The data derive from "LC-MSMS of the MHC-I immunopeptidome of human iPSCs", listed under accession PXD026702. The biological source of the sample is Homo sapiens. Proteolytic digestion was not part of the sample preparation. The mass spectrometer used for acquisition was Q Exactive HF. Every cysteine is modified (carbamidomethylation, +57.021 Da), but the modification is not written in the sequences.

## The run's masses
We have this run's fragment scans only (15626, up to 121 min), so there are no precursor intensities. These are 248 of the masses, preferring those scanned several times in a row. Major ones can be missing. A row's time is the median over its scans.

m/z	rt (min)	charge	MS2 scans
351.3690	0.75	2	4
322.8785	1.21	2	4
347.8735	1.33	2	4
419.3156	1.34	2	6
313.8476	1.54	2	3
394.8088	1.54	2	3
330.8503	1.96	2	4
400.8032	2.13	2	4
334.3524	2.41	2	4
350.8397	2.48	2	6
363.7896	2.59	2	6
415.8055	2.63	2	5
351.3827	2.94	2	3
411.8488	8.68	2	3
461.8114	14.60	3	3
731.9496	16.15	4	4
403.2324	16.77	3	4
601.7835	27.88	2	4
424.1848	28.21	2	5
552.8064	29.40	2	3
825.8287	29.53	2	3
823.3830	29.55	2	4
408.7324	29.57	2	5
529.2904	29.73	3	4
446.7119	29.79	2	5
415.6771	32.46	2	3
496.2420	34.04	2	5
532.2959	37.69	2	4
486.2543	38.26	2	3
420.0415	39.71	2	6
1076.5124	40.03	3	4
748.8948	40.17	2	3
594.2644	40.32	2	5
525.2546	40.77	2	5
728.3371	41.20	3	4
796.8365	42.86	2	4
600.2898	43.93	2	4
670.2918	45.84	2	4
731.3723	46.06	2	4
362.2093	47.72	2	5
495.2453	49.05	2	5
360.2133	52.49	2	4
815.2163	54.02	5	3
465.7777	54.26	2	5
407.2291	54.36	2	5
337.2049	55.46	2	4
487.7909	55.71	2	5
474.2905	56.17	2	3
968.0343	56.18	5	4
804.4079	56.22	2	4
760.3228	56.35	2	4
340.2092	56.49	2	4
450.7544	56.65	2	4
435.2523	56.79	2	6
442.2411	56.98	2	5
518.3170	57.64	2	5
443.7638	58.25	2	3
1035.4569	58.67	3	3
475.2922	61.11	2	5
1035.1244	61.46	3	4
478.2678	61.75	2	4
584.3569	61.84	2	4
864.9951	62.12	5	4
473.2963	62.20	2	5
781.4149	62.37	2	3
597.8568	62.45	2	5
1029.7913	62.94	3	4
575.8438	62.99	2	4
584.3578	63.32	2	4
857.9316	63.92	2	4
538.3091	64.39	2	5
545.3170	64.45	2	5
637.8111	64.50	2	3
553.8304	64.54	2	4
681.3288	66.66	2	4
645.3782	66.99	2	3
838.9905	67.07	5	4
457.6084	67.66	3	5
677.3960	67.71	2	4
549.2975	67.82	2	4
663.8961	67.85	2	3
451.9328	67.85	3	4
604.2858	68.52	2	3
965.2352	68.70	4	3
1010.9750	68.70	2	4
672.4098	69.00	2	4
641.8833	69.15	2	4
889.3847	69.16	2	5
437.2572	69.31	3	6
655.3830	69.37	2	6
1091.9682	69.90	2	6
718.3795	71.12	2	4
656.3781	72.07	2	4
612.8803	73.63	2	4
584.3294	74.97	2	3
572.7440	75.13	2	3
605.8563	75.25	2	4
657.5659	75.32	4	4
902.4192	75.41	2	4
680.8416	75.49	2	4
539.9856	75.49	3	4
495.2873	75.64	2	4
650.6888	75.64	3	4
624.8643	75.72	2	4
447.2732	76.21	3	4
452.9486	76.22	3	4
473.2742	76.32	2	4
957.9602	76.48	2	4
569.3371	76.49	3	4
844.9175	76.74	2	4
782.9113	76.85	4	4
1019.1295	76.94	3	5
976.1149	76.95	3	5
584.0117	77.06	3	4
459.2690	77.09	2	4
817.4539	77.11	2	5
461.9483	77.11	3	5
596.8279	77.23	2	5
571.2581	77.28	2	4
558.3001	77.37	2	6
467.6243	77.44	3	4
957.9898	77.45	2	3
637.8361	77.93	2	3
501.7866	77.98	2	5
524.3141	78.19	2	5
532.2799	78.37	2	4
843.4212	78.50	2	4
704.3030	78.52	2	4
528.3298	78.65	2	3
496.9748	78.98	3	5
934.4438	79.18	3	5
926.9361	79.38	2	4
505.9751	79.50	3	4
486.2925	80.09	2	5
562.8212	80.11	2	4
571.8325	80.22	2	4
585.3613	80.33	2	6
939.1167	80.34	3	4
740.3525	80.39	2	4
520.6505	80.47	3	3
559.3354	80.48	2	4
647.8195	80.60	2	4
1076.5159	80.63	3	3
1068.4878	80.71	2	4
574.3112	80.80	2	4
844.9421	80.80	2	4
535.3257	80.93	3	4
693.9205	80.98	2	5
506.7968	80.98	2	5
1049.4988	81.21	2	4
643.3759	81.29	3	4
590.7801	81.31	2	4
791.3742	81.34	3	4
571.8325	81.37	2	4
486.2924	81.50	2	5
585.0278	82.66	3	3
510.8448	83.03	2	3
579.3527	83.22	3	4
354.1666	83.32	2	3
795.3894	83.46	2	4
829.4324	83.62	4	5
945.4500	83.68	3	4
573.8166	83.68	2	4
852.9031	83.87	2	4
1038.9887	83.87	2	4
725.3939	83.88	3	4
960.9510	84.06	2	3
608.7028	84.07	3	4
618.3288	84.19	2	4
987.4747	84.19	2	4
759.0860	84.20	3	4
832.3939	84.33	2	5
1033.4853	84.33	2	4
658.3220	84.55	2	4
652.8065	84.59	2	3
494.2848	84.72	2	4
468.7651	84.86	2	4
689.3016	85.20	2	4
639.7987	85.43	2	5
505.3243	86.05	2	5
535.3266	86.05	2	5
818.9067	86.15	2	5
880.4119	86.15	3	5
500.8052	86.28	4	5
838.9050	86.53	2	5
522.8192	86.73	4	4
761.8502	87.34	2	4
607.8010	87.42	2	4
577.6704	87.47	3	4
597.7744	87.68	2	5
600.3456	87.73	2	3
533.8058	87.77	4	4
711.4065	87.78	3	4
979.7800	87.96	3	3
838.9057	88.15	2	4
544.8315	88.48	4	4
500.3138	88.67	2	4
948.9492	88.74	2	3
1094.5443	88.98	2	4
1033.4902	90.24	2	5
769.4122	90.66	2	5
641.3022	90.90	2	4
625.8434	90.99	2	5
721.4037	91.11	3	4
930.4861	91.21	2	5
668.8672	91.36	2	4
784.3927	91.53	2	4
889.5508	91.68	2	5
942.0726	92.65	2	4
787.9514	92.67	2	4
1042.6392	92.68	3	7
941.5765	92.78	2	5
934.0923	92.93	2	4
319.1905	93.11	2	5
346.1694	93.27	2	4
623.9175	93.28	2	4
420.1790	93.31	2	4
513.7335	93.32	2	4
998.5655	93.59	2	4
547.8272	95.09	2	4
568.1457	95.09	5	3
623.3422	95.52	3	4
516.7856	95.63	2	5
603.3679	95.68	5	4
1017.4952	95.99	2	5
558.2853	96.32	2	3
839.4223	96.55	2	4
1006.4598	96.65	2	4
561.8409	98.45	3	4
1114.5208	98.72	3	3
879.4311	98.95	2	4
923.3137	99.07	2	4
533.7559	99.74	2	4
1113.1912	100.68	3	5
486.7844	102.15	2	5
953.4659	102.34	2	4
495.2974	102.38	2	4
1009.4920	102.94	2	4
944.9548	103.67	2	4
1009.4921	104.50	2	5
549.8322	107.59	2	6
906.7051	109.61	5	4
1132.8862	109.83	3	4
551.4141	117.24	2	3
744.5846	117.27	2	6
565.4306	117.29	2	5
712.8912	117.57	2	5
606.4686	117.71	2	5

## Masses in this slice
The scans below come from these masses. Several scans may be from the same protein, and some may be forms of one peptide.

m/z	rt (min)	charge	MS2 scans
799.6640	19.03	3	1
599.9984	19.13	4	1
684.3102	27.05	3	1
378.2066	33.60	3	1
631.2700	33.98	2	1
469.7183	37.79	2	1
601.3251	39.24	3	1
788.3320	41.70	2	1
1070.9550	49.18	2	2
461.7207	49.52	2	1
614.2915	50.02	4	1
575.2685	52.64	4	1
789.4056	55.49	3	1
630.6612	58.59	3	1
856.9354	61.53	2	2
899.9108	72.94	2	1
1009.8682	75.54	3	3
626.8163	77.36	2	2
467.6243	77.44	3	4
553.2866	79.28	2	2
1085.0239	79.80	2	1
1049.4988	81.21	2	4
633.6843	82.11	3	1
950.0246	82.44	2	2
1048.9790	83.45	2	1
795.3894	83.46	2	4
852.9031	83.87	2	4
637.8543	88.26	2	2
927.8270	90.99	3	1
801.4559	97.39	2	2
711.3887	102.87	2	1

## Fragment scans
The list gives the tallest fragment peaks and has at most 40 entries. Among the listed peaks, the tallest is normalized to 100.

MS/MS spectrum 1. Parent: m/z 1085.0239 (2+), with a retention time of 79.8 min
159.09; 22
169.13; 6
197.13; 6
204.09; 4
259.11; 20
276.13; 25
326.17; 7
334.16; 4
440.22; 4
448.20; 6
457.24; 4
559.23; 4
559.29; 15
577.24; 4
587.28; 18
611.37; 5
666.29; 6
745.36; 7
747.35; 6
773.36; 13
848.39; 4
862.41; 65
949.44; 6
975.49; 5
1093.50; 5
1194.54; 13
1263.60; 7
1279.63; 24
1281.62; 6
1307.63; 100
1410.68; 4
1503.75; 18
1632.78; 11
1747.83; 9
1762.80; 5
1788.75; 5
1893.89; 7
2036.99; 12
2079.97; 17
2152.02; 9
What each peak is: 159.09 is imm W; 169.13 is int PV-CO; 197.13 is int PV; 276.13 is y2; 326.17 is int PVE; 334.16 is int FW; 440.22 is int PVEGG; 448.20 is int GGFW; 559.29 is b5; 587.28 is int PVEGGF; 666.29 is y6; 747.35 is b7; 848.39 is b8; 862.41 is y8; 949.44 is b9; 975.49 is y9; 1093.50 is b11; 1194.54 is b12; 1279.63 is a13; 1307.63 is b13; 1503.75 is b15; 1632.78 is b16; 1893.89 is b19; 2079.97 is b20
Proposed sequence: LSDRSGMTTGSTLPVEGGFWA (confidence 90%)

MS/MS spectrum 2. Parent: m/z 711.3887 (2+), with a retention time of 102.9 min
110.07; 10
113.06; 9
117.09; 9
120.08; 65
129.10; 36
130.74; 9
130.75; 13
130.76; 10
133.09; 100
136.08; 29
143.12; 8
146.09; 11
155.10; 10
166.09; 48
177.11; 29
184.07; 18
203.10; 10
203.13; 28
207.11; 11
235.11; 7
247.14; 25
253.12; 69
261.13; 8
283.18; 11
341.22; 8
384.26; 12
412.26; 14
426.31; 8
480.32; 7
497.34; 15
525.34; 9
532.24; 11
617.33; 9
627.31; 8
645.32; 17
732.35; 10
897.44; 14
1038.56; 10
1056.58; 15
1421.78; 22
What each peak is: 120.08 is imm F; 143.12 is a2; 166.09 is y1; 235.11 is y2-H2O; 253.12 is y2; 341.22 is b4; 497.34 is a6; 525.34 is b6; 532.24 is int PFTEG; 645.32 is int PFTEGI; 897.44 is y8; 1038.56 is b11-H2O; 1056.58 is b11; 1421.78 is parent
Proposed sequence: LGLGLAPFTEGISF (confidence 90%)

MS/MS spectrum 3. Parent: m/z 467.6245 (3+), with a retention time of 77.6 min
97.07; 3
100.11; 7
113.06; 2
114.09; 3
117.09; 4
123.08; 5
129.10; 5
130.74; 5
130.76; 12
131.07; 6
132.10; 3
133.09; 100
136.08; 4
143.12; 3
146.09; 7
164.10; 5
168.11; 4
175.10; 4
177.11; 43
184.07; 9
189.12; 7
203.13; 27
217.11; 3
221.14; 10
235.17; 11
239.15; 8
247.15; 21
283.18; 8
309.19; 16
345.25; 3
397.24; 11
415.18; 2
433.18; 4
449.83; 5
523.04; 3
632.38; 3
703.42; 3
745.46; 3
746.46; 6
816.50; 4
What each peak is: no ion series assigned
Proposed sequence: unassigned

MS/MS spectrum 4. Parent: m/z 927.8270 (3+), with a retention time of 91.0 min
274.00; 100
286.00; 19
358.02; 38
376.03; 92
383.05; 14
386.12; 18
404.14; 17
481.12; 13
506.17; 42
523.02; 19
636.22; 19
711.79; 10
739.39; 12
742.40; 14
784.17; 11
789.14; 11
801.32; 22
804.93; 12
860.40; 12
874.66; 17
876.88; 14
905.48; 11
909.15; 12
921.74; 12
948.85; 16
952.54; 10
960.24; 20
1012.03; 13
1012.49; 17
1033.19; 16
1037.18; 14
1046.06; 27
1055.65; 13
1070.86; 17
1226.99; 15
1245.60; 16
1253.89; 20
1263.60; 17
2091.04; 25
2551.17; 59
What each peak is: no ion series assigned
Proposed sequence: unknown

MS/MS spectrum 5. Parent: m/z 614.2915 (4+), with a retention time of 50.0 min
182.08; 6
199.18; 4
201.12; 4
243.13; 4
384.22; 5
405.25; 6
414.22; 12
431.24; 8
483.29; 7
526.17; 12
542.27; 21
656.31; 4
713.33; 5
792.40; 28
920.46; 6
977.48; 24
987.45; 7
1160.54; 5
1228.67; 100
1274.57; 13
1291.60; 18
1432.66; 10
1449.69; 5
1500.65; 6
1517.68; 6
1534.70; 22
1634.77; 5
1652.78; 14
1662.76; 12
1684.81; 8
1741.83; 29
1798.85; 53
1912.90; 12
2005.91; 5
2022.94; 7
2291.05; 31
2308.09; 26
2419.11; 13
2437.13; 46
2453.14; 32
What each peak is: 542.27 is b5; 656.31 is b6; 713.33 is b7; 792.40 is y7; 920.46 is y8; 977.48 is y9; 1160.54 is b12-NH3; 1274.57 is b13-NH3; 1291.60 is b13; 1517.68 is b15-NH3; 1534.70 is b15; 1634.77 is a16; 1662.76 is b16; 1684.81 is y15; 1741.83 is y16; 1798.85 is y17; 1912.90 is y18; 2005.91 is b19-NH3; 2022.94 is b19; 2291.05 is b22-NH3; 2308.09 is b22
Proposed sequence: RAADQNGGGGRHNWGQGFRLGDQ (confidence 99%)

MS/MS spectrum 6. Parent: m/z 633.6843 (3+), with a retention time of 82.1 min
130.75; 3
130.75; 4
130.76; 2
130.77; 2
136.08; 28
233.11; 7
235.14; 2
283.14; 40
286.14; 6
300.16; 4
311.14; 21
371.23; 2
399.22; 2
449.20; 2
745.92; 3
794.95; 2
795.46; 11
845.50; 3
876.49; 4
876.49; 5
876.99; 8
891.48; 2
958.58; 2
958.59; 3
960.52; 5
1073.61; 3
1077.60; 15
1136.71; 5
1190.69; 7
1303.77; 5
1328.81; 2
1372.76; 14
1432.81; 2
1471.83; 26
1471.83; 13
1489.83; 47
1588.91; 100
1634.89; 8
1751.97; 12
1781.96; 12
What each peak is: 136.08 is imm Y; 233.11 is y2; 283.14 is a2; 286.14 is int VGE; 300.16 is int GEI; 311.14 is b2; 399.22 is int VGEI; 449.20 is int YVGE; 794.95 is y15++; 876.49 is y16++; 876.99 is y16++ M+1; 891.48 is b16++; 1077.60 is y10; 1190.69 is y11; 1303.77 is y12; 1432.81 is y13; 1471.83 is y14-H2O; 1489.83 is y14; 1588.91 is y15; 1751.97 is y16; 1781.96 is b16
Proposed sequence: FYVGEIIGKRGIIGYDV (confidence 99%)

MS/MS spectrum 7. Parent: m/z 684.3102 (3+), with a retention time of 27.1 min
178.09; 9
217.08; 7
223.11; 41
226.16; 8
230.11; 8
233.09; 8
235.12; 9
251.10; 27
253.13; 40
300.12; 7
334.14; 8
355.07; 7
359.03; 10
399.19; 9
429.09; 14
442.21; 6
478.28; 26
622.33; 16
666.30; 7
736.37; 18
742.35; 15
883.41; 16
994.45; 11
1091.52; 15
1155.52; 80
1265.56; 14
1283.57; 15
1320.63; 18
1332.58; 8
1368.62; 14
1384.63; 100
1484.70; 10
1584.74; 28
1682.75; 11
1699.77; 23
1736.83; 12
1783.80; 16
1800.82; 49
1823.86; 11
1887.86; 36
What each peak is: 217.08 is int TD; 223.11 is a2; 226.16 is int PK; 230.11 is int TQ; 233.09 is b2-H2O; 235.12 is y2-H2O; 251.10 is b2; 253.13 is y2; 334.14 is b3-H2O; 442.21 is y8++; 478.28 is y4; 622.33 is y6; 736.37 is y7; 742.35 is y14++; 883.41 is y8; 994.45 is y9-NH3; 1091.52 is y11-CH4SO; 1155.52 is y11; 1265.56 is y12-H2O; 1283.57 is y12; 1320.63 is y13-CH4SO; 1384.63 is y13; 1584.74 is y15; 1682.75 is y16-NH3; 1699.77 is y16; 1736.83 is y17-CH4SO; 1783.80 is y17-NH3; 1800.82 is y17; 1823.86 is y18-CH4SO; 1887.86 is y18
Proposed sequence: YSTDTVTQGSQM[+15.9949]NGSPKPH (confidence 99%)

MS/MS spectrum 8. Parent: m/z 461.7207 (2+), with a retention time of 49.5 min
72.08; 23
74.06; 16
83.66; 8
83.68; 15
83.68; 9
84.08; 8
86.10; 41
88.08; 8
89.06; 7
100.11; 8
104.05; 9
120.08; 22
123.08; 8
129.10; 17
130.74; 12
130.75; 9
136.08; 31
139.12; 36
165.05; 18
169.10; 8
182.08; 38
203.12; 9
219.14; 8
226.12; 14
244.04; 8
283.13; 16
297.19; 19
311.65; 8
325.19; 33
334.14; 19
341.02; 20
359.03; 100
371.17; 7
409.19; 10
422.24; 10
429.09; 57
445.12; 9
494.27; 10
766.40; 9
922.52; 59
What each peak is: 72.08 is imm V; 74.06 is imm T; 104.05 is imm M; 136.08 is imm Y; 169.10 is b2; 182.08 is y1; 226.12 is b3; 283.13 is y2; 297.19 is a4; 325.19 is b4; 422.24 is b5
Proposed sequence: PAGVPMSTY (confidence 99%)

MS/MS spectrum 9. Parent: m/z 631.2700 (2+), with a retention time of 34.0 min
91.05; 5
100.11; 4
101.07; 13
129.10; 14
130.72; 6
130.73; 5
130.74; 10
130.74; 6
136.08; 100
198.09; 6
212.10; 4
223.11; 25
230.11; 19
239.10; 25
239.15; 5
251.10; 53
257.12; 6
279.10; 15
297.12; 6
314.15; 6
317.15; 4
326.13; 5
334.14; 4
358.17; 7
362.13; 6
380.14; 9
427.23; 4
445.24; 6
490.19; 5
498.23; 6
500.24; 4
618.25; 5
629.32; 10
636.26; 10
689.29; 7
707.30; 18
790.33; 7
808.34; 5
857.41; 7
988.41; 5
What each peak is: 101.07 is imm Q; 136.08 is imm Y; 212.10 is int TQ-H2O; 230.11 is int TQ; 239.10 is y2; 251.10 is a2; 257.12 is int QQ; 279.10 is b2; 317.15 is int TQS; 326.13 is y3; 358.17 is int TQQ; 362.13 is b3-H2O; 380.14 is b3; 490.19 is b4-H2O; 618.25 is b5-H2O; 636.26 is b5; 689.29 is b6-H2O; 707.30 is b6; 790.33 is b7-H2O; 808.34 is b7
Proposed sequence: DYTQQATQSYG (confidence 99%)

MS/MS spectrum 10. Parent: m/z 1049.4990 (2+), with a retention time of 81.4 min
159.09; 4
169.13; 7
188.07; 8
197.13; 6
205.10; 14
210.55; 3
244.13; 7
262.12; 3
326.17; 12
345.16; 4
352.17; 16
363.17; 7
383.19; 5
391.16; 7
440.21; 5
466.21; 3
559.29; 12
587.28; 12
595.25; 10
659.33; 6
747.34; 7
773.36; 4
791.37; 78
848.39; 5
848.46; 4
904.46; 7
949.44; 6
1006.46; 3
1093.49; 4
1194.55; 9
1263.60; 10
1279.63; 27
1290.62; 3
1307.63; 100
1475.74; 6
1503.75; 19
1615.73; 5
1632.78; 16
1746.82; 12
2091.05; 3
Against scan 1, this peptide measures about 71.05 Da lighter. The peaks in common include scan 1's b7, b8, b9, b11, b12, b13, b15 and b16. Shifted by that mass: that scan's y8 to 791.37 (y7 here), y9 to 904.46 (y8 here).
What each peak is: 159.09 is imm W; 169.13 is int PV-CO; 197.13 is int PV; 205.10 is y1; 262.12 is int GGF; 326.17 is int PVE; 352.17 is y2; 383.19 is int PVEG; 391.16 is int EGGF; 440.21 is int PVEGG; 466.21 is y4; 559.29 is b5; 587.28 is int PVEGGF; 595.25 is y5; 747.34 is b7; 773.36 is y7-H2O; 791.37 is y7; 848.39 is b8; 904.46 is y8; 949.44 is b9; 1006.46 is b10; 1093.49 is b11; 1194.55 is b12; 1279.63 is a13; 1290.62 is b13-NH3; 1307.63 is b13; 1503.75 is b15; 1632.78 is b16; 1746.82 is b18
Proposed sequence: LSDRSGMTTGSTLPVEGGFW (confidence 99%)

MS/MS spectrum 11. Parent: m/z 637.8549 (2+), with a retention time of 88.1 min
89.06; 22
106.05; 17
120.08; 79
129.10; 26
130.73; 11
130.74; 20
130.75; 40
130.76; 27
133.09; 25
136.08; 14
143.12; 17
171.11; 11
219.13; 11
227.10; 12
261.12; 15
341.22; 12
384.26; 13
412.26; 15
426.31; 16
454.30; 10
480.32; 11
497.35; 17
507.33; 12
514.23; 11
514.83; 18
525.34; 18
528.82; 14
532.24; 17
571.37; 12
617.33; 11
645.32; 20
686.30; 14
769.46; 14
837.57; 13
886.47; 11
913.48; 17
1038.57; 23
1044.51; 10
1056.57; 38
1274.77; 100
Against scan 2, the neutral mass is about 147.07 Da lighter. Shared peaks include scan 2's b4, b6 and b11. Shifted by that mass: scan 2's y2 to 106.05 (y1 here).
What each peak is: 106.05 is y1; 120.08 is imm F; 143.12 is a2; 171.11 is b2; 219.13 is y2; 341.22 is b4; 426.31 is a5; 454.30 is b5; 497.35 is a6; 507.33 is b6-H2O; 525.34 is b6; 532.24 is int PFTEG; 645.32 is int PFTEGI; 769.46 is b8; 1038.57 is b11-H2O; 1056.57 is b11
Proposed sequence: LGLGLAPFTEGIS (confidence 99%)

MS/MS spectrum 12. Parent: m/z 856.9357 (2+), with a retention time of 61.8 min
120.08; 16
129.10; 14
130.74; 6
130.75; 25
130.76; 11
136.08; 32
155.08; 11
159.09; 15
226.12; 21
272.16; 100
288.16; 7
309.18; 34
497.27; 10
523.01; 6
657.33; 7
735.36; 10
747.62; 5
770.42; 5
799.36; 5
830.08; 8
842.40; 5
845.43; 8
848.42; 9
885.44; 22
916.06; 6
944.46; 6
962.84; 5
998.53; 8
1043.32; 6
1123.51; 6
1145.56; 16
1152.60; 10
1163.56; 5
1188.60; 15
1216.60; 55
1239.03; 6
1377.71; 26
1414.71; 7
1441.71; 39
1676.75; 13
What each peak is: 155.08 is int PG; 226.12 is int PQ; 272.16 is y3; 497.27 is y5; 657.33 is b6; 770.42 is b7; 848.42 is parent-NH3++; 885.44 is b8; 998.53 is b9; 1145.56 is b10; 1152.60 is b11-CH4SO; 1188.60 is a11; 1216.60 is b11; 1377.71 is b13-CH4SO; 1441.71 is b13
Proposed sequence: ARNLSDIDLM[+15.9949]APQPGV (confidence 90%)

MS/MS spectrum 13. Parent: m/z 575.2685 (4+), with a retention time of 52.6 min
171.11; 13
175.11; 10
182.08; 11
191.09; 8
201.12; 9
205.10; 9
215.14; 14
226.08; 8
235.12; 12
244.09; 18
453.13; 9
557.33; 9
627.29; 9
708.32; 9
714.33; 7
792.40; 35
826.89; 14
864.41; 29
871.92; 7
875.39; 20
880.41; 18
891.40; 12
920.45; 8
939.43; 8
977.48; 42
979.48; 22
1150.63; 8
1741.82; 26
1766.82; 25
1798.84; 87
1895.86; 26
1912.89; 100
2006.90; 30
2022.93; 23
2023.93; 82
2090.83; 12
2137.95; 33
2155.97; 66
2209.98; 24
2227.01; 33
Compared with scan 5, the neutral mass is about 156.09 Da lighter. Recurring here: that scan's y7, y8, y9, y16, y17 and y18.
What each peak is: 171.11 is int LG; 205.10 is int GF; 244.09 is y2-H2O; 792.40 is y7; 920.45 is y8; 977.48 is y9; 1741.82 is y16; 1798.84 is y17; 1895.86 is y18-NH3; 1912.89 is y18; 2022.93 is y19-H2O; 2023.93 is y19-NH3; 2137.95 is y20-H2O; 2155.97 is y20; 2209.98 is y21-NH3; 2227.01 is y21
Proposed sequence: AADQNGGGGRHNWGQGFRLGDQ (confidence 90%)

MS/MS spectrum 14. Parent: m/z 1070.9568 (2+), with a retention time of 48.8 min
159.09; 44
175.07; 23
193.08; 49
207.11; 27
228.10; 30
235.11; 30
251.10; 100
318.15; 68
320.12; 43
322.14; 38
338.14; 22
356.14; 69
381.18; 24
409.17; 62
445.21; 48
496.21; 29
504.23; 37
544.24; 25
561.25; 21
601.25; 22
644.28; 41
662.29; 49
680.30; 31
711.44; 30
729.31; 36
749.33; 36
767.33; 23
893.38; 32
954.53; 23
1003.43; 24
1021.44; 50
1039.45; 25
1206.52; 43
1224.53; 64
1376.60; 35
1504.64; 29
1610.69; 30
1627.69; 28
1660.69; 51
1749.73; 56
What each peak is: 159.09 is imm W; 175.07 is y2-H2O; 193.08 is y2; 207.11 is a2; 235.11 is b2; 251.10 is int YS; 318.15 is b3-H2O; 322.14 is int SAY; 338.14 is y3-H2O; 356.14 is y3; 409.17 is y4-H2O; 496.21 is y5-H2O; 504.23 is b4-H2O; 561.25 is b5-H2O; 601.25 is y6; 662.29 is b6-H2O; 680.30 is b6; 729.31 is y7; 749.33 is b7-H2O; 767.33 is b7; 893.38 is b9-H2O; 1021.44 is b10-H2O; 1039.45 is b10; 1206.52 is b12-H2O; 1224.53 is b12; 1610.69 is b16-NH3; 1627.69 is b16
Proposed sequence: FSTWGTSGSQGQSTQSSAYSS (confidence 99%)

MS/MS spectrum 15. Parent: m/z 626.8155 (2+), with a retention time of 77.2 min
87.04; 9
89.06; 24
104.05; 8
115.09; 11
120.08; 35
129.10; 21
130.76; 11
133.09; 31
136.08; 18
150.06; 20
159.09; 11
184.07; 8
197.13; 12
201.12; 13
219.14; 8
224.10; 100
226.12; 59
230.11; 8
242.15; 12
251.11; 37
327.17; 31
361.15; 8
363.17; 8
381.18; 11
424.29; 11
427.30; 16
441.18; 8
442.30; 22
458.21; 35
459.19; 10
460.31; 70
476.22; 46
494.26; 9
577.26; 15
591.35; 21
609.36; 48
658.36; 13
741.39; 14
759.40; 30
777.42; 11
What each peak is: 104.05 is imm M; 120.08 is imm F; 150.06 is y1; 242.15 is b2; 251.11 is y2; 327.17 is int TPQ; 361.15 is y3-H2O; 458.21 is y4-H2O; 459.19 is y4-NH3; 476.22 is y4; 577.26 is y5; 658.36 is b6-H2O; 759.40 is b7-H2O; 777.42 is b7
Proposed sequence: QLSSLFTPQTM (confidence 99%)

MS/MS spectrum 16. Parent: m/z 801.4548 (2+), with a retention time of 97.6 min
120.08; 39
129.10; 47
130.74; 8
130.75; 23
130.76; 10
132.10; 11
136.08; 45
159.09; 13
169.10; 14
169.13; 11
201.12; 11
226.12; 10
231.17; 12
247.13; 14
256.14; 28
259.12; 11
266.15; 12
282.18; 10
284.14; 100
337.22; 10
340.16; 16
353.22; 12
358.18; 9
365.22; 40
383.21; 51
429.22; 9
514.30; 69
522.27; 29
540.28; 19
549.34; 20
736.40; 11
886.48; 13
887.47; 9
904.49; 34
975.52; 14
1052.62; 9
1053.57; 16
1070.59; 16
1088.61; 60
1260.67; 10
What each peak is: 132.10 is y1; 159.09 is imm W; 226.12 is int PGA; 231.17 is y2; 266.15 is int PAP; 282.18 is b3; 340.16 is int PGAN; 353.22 is b4; 365.22 is int PAPV; 383.21 is int PWV; 514.30 is y4; 540.28 is int PGANSI; 549.34 is b6; 975.52 is b11; 1053.57 is y10; 1070.59 is b12-H2O; 1088.61 is b12
Proposed sequence: ALPAPVPGANSIPWVL (confidence 90%)

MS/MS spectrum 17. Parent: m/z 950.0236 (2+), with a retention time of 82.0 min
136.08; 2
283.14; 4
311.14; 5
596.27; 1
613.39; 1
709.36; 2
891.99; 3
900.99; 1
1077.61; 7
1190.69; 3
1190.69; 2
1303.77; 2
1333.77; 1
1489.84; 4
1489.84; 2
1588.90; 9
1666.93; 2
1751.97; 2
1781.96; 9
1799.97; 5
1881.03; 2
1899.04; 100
The same neutral mass as scan 6, in a different charge state and at about the same time. Recurring here: scan 6's b2, b16, y10, y11, y12, y14, y15 and y16.
What each peak is: 136.08 is imm Y; 283.14 is a2; 311.14 is b2; 596.27 is b5; 709.36 is b6; 1077.61 is y10; 1190.69 is y11; 1303.77 is y12; 1333.77 is b12; 1489.84 is y14; 1588.90 is y15; 1666.93 is b15; 1751.97 is y16; 1781.96 is b16; 1899.04 is parent
Proposed sequence: FYVGEIIGKRGIIGYDV (confidence 99%)

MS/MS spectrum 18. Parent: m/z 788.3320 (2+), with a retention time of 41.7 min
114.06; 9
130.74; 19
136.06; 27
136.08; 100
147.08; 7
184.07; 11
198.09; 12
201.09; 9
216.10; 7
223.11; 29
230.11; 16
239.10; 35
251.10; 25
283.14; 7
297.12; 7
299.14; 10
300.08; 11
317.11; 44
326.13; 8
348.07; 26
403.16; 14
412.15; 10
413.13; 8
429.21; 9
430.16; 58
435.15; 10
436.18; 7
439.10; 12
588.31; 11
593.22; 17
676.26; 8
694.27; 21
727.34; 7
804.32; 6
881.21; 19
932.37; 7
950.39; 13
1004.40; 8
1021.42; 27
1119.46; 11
Compared with scan 9, the neutral mass is about 314.12 Da heavier. Recurring here: that scan's y2 and y3. Moved by the same mass: that scan's b2 to 593.22 (b5 here), b3 to 694.27 (b6 here), b5 to 950.39 (b8 here), b6 to 1021.42 (b9 here).
What each peak is: 114.06 is b1; 136.08 is imm Y; 198.09 is int QS-H2O; 201.09 is b2; 216.10 is int QS; 223.11 is int SY-CO; 230.11 is int TQ; 239.10 is y2; 251.10 is int SY; 297.12 is b3-H2O; 317.11 is int SND; 326.13 is y3; 412.15 is b4-H2O; 413.13 is b4-NH3; 429.21 is int TQQA; 430.16 is b4; 436.18 is y4-H2O; 593.22 is b5; 676.26 is b6-H2O; 694.27 is b6; 804.32 is b7-H2O; 932.37 is b8-H2O; 950.39 is b8; 1004.40 is b9-NH3; 1021.42 is b9
Proposed sequence: [+42.0106]-ASNDYTQQATQSYG (confidence 99%)

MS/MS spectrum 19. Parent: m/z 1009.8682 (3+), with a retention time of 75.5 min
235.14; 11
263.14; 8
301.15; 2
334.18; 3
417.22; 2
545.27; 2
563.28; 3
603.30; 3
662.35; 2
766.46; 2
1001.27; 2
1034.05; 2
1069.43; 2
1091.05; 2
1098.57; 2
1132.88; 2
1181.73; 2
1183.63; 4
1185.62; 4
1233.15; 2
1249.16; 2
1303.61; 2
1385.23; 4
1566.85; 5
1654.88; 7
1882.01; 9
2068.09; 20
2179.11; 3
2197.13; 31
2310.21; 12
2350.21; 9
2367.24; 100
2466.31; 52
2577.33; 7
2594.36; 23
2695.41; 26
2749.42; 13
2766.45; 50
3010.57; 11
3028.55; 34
What each peak is: no ion series assigned
Proposed sequence: no reliable match

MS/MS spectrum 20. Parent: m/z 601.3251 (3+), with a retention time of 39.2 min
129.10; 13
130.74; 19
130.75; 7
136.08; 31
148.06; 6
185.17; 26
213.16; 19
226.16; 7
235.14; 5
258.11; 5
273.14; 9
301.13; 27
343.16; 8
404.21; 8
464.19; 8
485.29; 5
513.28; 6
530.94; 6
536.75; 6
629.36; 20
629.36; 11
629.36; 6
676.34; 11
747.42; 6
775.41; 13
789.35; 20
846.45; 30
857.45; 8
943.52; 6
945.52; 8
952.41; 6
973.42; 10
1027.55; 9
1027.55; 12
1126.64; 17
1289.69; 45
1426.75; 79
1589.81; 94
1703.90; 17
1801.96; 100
What each peak is: 136.08 is imm Y; 148.06 is y1; 185.17 is a2; 213.16 is b2; 226.16 is int PK; 258.11 is y2-H2O; 273.14 is int YH-CO; 301.13 is int YH; 404.21 is y3; 464.19 is int YHY; 485.29 is a4; 513.28 is b4; 629.36 is y5; 676.34 is b5; 747.42 is a6; 775.41 is b6; 846.45 is b7; 857.45 is y7; 945.52 is b8; 1027.55 is y9; 1289.69 is y11; 1426.75 is y12; 1589.81 is y13; 1801.96 is parent
Proposed sequence: VLYHYVAVNNPKKQE (confidence 99%)

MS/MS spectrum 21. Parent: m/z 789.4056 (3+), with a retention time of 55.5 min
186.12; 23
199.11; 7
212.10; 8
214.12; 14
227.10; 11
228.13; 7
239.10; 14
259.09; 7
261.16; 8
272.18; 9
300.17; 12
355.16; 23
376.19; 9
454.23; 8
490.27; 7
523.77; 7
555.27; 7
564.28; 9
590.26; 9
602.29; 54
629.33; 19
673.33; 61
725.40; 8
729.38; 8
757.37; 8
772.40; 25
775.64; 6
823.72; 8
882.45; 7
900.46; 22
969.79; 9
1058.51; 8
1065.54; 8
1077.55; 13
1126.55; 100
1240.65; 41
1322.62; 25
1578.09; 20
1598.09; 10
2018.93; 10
What each peak is: 186.12 is a2; 199.11 is int PE-CO; 214.12 is b2; 227.10 is int PE; 228.13 is int QV; 355.16 is int PEQ; 376.19 is y3; 454.23 is int PEQV; 555.27 is b11-H2O++; 564.28 is b11++; 602.29 is y5; 673.33 is y6; 772.40 is y7; 882.45 is y8-H2O; 900.46 is y8; 1126.55 is y10; 1240.65 is b12
Proposed sequence: NVGQTAEKVEALPEQVAPESRN (confidence 90%)

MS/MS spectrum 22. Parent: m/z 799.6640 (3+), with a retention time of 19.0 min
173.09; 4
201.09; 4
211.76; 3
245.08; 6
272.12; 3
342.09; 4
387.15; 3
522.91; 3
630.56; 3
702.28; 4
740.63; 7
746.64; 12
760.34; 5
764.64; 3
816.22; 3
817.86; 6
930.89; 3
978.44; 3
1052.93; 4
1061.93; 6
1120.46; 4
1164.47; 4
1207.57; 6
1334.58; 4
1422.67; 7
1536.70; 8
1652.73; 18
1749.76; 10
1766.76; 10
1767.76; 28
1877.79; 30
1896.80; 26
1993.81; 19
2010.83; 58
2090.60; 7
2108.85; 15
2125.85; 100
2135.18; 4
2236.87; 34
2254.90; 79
What each peak is: 173.09 is int AE-CO; 201.09 is int AE; 245.08 is int ED; 272.12 is b3; 387.15 is b4; 760.34 is y13-NH3++; 978.44 is y8; 1207.57 is y10; 1536.70 is y13; 1766.76 is y15; 1877.79 is y16-H2O; 1993.81 is y17-NH3; 2010.83 is y17; 2125.85 is y18; 2236.87 is y19-H2O; 2254.90 is y19
Proposed sequence: AAEDDEDDDVDTKKQKTDEDD (confidence 90%)

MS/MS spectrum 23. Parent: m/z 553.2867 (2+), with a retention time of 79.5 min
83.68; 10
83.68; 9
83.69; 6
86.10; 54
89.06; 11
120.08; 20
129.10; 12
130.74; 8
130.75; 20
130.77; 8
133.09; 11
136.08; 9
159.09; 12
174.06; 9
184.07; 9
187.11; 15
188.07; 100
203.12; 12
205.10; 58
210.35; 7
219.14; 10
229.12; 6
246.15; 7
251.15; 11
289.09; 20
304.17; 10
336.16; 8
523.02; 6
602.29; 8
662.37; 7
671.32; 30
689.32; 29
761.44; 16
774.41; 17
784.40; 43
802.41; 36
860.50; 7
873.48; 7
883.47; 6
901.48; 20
What each peak is: 86.10 is imm L/I; 136.08 is imm Y; 159.09 is imm W; 205.10 is y1; 251.15 is b2; 304.17 is y2; 336.16 is b6-H2O++; 602.29 is b5; 671.32 is b6-H2O; 689.32 is b6; 774.41 is a7; 784.40 is b7-H2O; 802.41 is b7; 873.48 is a8; 883.47 is b8-H2O; 901.48 is b8
Proposed sequence: HLSTYSLVW (confidence 99%)

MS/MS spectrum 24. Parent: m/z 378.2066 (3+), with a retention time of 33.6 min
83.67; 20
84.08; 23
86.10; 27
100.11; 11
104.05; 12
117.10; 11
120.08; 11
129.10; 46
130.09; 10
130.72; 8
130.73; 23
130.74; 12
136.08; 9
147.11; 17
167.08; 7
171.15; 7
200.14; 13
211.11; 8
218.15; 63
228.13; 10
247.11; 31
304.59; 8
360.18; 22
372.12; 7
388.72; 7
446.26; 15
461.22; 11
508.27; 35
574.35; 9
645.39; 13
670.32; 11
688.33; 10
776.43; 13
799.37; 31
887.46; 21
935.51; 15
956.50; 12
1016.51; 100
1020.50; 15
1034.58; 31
What each peak is: 84.08 is imm K-NH3; 86.10 is imm L/I; 104.05 is imm M; 129.10 is y1-H2O; 130.09 is y1-NH3; 147.11 is y1; 200.14 is a2; 211.11 is b2-NH3; 218.15 is y2; 228.13 is b2; 388.72 is y7++; 446.26 is y4; 508.27 is y9-H2O++; 574.35 is y5; 645.39 is y6; 670.32 is b6-NH3; 776.43 is y7; 887.46 is y8-H2O; 1016.51 is y9-NH3
Proposed sequence: VQEMAKLDAK (confidence 99%)

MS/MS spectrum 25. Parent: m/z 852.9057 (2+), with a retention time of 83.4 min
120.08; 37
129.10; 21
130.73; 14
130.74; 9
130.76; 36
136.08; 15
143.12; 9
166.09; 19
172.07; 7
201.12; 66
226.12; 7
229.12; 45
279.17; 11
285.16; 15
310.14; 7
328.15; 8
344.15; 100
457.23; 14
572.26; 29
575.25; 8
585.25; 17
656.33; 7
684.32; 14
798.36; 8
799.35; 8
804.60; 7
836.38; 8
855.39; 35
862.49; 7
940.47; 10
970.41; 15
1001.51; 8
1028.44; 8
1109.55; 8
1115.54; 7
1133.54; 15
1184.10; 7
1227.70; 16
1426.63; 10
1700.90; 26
What each peak is: 120.08 is imm F; 166.09 is y1; 172.07 is int NG; 201.12 is a2; 229.12 is b2; 279.17 is y2; 285.16 is int NGL; 310.14 is int PET-H2O; 328.15 is int PET; 344.15 is b3; 457.23 is b4; 572.26 is b5; 585.25 is int PETEQ; 684.32 is int PETEQV; 798.36 is b7; 1028.44 is b9; 1115.54 is y10-H2O; 1133.54 is y10; 1426.63 is b13
Proposed sequence: DIDLDPETEQVNGLF (confidence 99%)

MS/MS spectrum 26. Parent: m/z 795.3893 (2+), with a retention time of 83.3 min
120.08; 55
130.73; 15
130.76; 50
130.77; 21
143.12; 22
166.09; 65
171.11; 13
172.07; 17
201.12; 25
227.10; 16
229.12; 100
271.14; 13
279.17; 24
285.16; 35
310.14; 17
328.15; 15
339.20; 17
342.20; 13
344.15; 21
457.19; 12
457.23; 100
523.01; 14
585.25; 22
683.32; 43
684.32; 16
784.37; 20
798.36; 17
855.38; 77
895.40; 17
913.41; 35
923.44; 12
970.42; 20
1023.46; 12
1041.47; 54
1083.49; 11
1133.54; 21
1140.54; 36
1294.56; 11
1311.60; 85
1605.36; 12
Against scan 25, the neutral mass is about 115.03 Da lighter. The peaks in common include scan 25's y1, y2 and y10. Moved by the same mass: that scan's b3 to 229.12 (b2 here), b4 to 342.20 (b3 here), b5 to 457.23 (b4 here), b7 to 683.32 (b6 here), b9 to 913.41 (b8 here).
What each peak is: 120.08 is imm F; 143.12 is int GL-CO; 166.09 is y1; 171.11 is int GL; 172.07 is int NG; 201.12 is a2; 227.10 is int PE; 229.12 is b2; 271.14 is int VNG; 279.17 is y2; 285.16 is int NGL; 310.14 is int PET-H2O; 328.15 is int PET; 342.20 is b3; 344.15 is int DLD; 457.19 is int PETE; 457.23 is b4; 585.25 is int PETEQ; 683.32 is b6; 684.32 is int PETEQV; 784.37 is b7; 895.40 is b8-H2O; 913.41 is b8; 1023.46 is b9-H2O; 1041.47 is b9; 1133.54 is y10; 1140.54 is b10; 1311.60 is b12
Proposed sequence: IDLDPETEQVNGLF (confidence 99%)

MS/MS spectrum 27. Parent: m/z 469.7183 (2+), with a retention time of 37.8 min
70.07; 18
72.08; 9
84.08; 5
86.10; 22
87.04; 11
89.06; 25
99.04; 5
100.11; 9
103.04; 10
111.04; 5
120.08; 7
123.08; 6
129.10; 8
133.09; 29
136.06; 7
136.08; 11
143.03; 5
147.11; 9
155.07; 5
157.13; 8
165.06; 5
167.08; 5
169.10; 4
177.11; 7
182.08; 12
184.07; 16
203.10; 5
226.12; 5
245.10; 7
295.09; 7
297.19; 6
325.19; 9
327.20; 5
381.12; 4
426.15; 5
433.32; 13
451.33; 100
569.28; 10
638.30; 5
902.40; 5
Compared with scan 8, this peptide measures about 16.00 Da heavier. Shared peaks include that scan's b2, b3, b4 and y1.
What each peak is: 70.07 is imm P; 72.08 is imm V; 136.08 is imm Y; 169.10 is b2; 182.08 is y1; 226.12 is b3; 297.19 is a4; 325.19 is b4; 569.28 is b6; 638.30 is b7-H2O
Proposed sequence: PAGVPM[+15.9949]STY (confidence 99%)

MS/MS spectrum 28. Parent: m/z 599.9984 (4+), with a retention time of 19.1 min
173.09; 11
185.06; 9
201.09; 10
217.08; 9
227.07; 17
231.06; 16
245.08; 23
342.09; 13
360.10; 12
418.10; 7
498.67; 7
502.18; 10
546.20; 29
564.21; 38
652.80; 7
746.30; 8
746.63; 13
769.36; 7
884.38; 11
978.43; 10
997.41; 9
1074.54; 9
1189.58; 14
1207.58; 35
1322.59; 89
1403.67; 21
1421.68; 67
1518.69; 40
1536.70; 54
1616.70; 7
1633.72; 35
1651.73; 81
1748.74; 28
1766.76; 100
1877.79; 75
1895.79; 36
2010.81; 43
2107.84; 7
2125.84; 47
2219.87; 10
Same neutral mass as scan 22, at another charge and at about the same time. Recurring here: that scan's y8, y10, y13, y15, y17 and y18.
What each peak is: 173.09 is int AE-CO; 201.09 is int AE; 217.08 is int DT; 227.07 is int ED-H2O; 231.06 is y2-H2O; 245.08 is int ED; 360.10 is y3-H2O; 502.18 is b5; 652.80 is y11-H2O++; 978.43 is y8; 1189.58 is y10-H2O; 1207.58 is y10; 1403.67 is y12-H2O; 1421.68 is y12; 1518.69 is y13-H2O; 1536.70 is y13; 1633.72 is y14-H2O; 1651.73 is y14; 1748.74 is y15-H2O; 1766.76 is y15; 1877.79 is y16-H2O; 1895.79 is y16; 2010.81 is y17; 2107.84 is y18-H2O; 2125.84 is y18
Proposed sequence: AAEDDEDDDVDTKKQKTDEDD (confidence 99%)

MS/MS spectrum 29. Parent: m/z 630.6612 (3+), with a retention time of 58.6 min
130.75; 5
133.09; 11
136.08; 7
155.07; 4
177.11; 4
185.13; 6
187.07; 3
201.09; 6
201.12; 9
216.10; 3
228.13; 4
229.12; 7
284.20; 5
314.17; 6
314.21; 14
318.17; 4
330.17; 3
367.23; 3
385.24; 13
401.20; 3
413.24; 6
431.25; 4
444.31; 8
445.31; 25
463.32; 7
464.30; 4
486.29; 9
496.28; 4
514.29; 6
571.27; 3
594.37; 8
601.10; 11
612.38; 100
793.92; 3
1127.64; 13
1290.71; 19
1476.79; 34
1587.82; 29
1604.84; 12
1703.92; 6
What each peak is: no ion series assigned
Proposed sequence: unassigned

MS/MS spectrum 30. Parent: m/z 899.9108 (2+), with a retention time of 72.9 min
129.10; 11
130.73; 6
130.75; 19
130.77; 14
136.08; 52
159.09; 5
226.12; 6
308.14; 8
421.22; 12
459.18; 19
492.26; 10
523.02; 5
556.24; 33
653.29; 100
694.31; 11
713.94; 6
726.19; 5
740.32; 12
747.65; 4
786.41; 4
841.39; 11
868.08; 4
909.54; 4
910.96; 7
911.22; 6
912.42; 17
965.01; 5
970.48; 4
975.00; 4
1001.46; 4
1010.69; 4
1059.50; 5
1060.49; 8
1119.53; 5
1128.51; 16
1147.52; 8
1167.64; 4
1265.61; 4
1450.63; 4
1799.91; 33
What each peak is: 308.14 is b3; 421.22 is b4; 459.18 is y6; 492.26 is b5; 556.24 is y7; 653.29 is y8; 694.31 is b7; 740.32 is y9; 841.39 is b8; 912.42 is b9; 1128.51 is b11-H2O
Proposed sequence: [+42.0106]-AGHLASDFAFSPPPGGGGD (confidence 90%)

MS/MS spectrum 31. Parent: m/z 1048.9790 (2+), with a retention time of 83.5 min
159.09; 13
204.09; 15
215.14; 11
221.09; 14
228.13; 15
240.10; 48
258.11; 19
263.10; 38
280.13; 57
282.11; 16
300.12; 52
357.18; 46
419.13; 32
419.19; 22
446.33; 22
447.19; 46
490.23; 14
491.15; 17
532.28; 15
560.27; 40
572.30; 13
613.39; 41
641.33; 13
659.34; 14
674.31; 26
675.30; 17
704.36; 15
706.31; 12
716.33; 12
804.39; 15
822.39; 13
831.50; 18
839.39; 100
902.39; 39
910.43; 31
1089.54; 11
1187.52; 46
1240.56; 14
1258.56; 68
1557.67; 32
What each peak is: 228.13 is int QV; 240.10 is b2-H2O; 258.11 is b2; 263.10 is y2-NH3; 280.13 is y2; 282.11 is int PSD-H2O; 300.12 is int PSD; 357.18 is b3; 447.19 is int YDAP; 490.23 is int DFIN; 560.27 is int PSDFI; 572.30 is b5; 641.33 is b6-H2O; 659.34 is b6; 674.31 is int PSDFIN; 804.39 is b7-H2O; 839.39 is y7; 910.43 is y8; 1187.52 is b10; 1240.56 is b11-H2O; 1258.56 is b11; 1557.67 is b14
Proposed sequence: [+42.0106]-SQVKSSYSYDAPSDFINF (confidence 99%)

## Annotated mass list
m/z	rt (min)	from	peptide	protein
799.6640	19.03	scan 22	AAEDDEDDDVDTKKQKTDEDD	PTMA
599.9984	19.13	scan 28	AAEDDEDDDVDTKKQKTDEDD	PTMA
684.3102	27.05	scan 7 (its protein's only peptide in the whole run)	YSTDTVTQGSQM[+15.9949]NGSPKPH	SGPL1 (rests on one peptide)
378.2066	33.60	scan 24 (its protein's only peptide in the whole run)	VQEMAKLDAK	MACROH2A2 (rests on one peptide)
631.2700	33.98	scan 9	DYTQQATQSYG	FUS
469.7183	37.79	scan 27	PAGVPM[+15.9949]STY	UQCC6
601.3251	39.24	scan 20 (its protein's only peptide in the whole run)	VLYHYVAVNNPKKQE	OST4 (rests on one peptide)
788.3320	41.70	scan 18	[+42.0106]-ASNDYTQQATQSYG	FUS
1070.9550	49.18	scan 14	FSTWGTSGSQGQSTQSSAYSS	YTHDF3
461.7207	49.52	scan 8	PAGVPMSTY	UQCC6
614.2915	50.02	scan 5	RAADQNGGGGRHNWGQGFRLGDQ	DERL1
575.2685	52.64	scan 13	AADQNGGGGRHNWGQGFRLGDQ	DERL1
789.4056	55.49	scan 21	NVGQTAEKVEALPEQVAPESRN	NACC1
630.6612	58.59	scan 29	no label	-
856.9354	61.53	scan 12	ARNLSDIDLM[+15.9949]APQPGV	TOMM6
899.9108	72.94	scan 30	[+42.0106]-AGHLASDFAFSPPPGGGGD	POU5F1 (or a close relative)
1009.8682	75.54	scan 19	no label	-
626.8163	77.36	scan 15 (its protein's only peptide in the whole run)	QLSSLFTPQTM	RBM23 (rests on one peptide)
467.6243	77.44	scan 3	likely a PEG-type polymer or detergent, in a series 44.026 Da apart in neutral mass	-
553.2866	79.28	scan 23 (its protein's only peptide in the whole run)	HLSTYSLVW	CD200 (rests on one peptide)
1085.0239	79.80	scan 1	LSDRSGMTTGSTLPVEGGFWA	DCXR
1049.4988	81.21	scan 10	LSDRSGMTTGSTLPVEGGFW	DCXR
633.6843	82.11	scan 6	FYVGEIIGKRGIIGYDV	ATP5MG
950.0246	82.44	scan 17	FYVGEIIGKRGIIGYDV	ATP5MG
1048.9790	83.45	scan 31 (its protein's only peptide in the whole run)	[+42.0106]-SQVKSSYSYDAPSDFINF	TPX2 (rests on one peptide)
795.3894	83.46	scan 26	IDLDPETEQVNGLF	MTHFD1
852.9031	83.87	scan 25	DIDLDPETEQVNGLF	MTHFD1
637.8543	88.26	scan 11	LGLGLAPFTEGIS	APOL2
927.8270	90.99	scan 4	no label	-
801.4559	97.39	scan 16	ALPAPVPGANSIPWVL	SALL4
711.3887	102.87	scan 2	LGLGLAPFTEGISF	APOL2

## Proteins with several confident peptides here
- Scans 1 and 10: 2 peptides of L-xylulose reductase (DCXR, Q7Z4W1). These scans cover residues 223-243 of its 244 residues.
- Scans 2 and 11: 2 peptides of Apolipoprotein L2 (APOL2, Q9BQE5). These scans cover residues 133-146 of its 337 residues.
- Scans 5 and 13: 2 peptides of Derlin-1 (DERL1, Q9BUN8). These scans cover residues 229-251 of its 251 residues.
- Scans 9 and 18: 2 peptides of RNA-binding protein FUS (FUS, P35637). These scans cover residues 2-15 of its 526 residues.
- Scans 25 and 26: 2 peptides of C-1-tetrahydrofolate synthase, cytoplasmic (MTHFD1, P11586). These scans cover residues 921-935 of its 935 residues.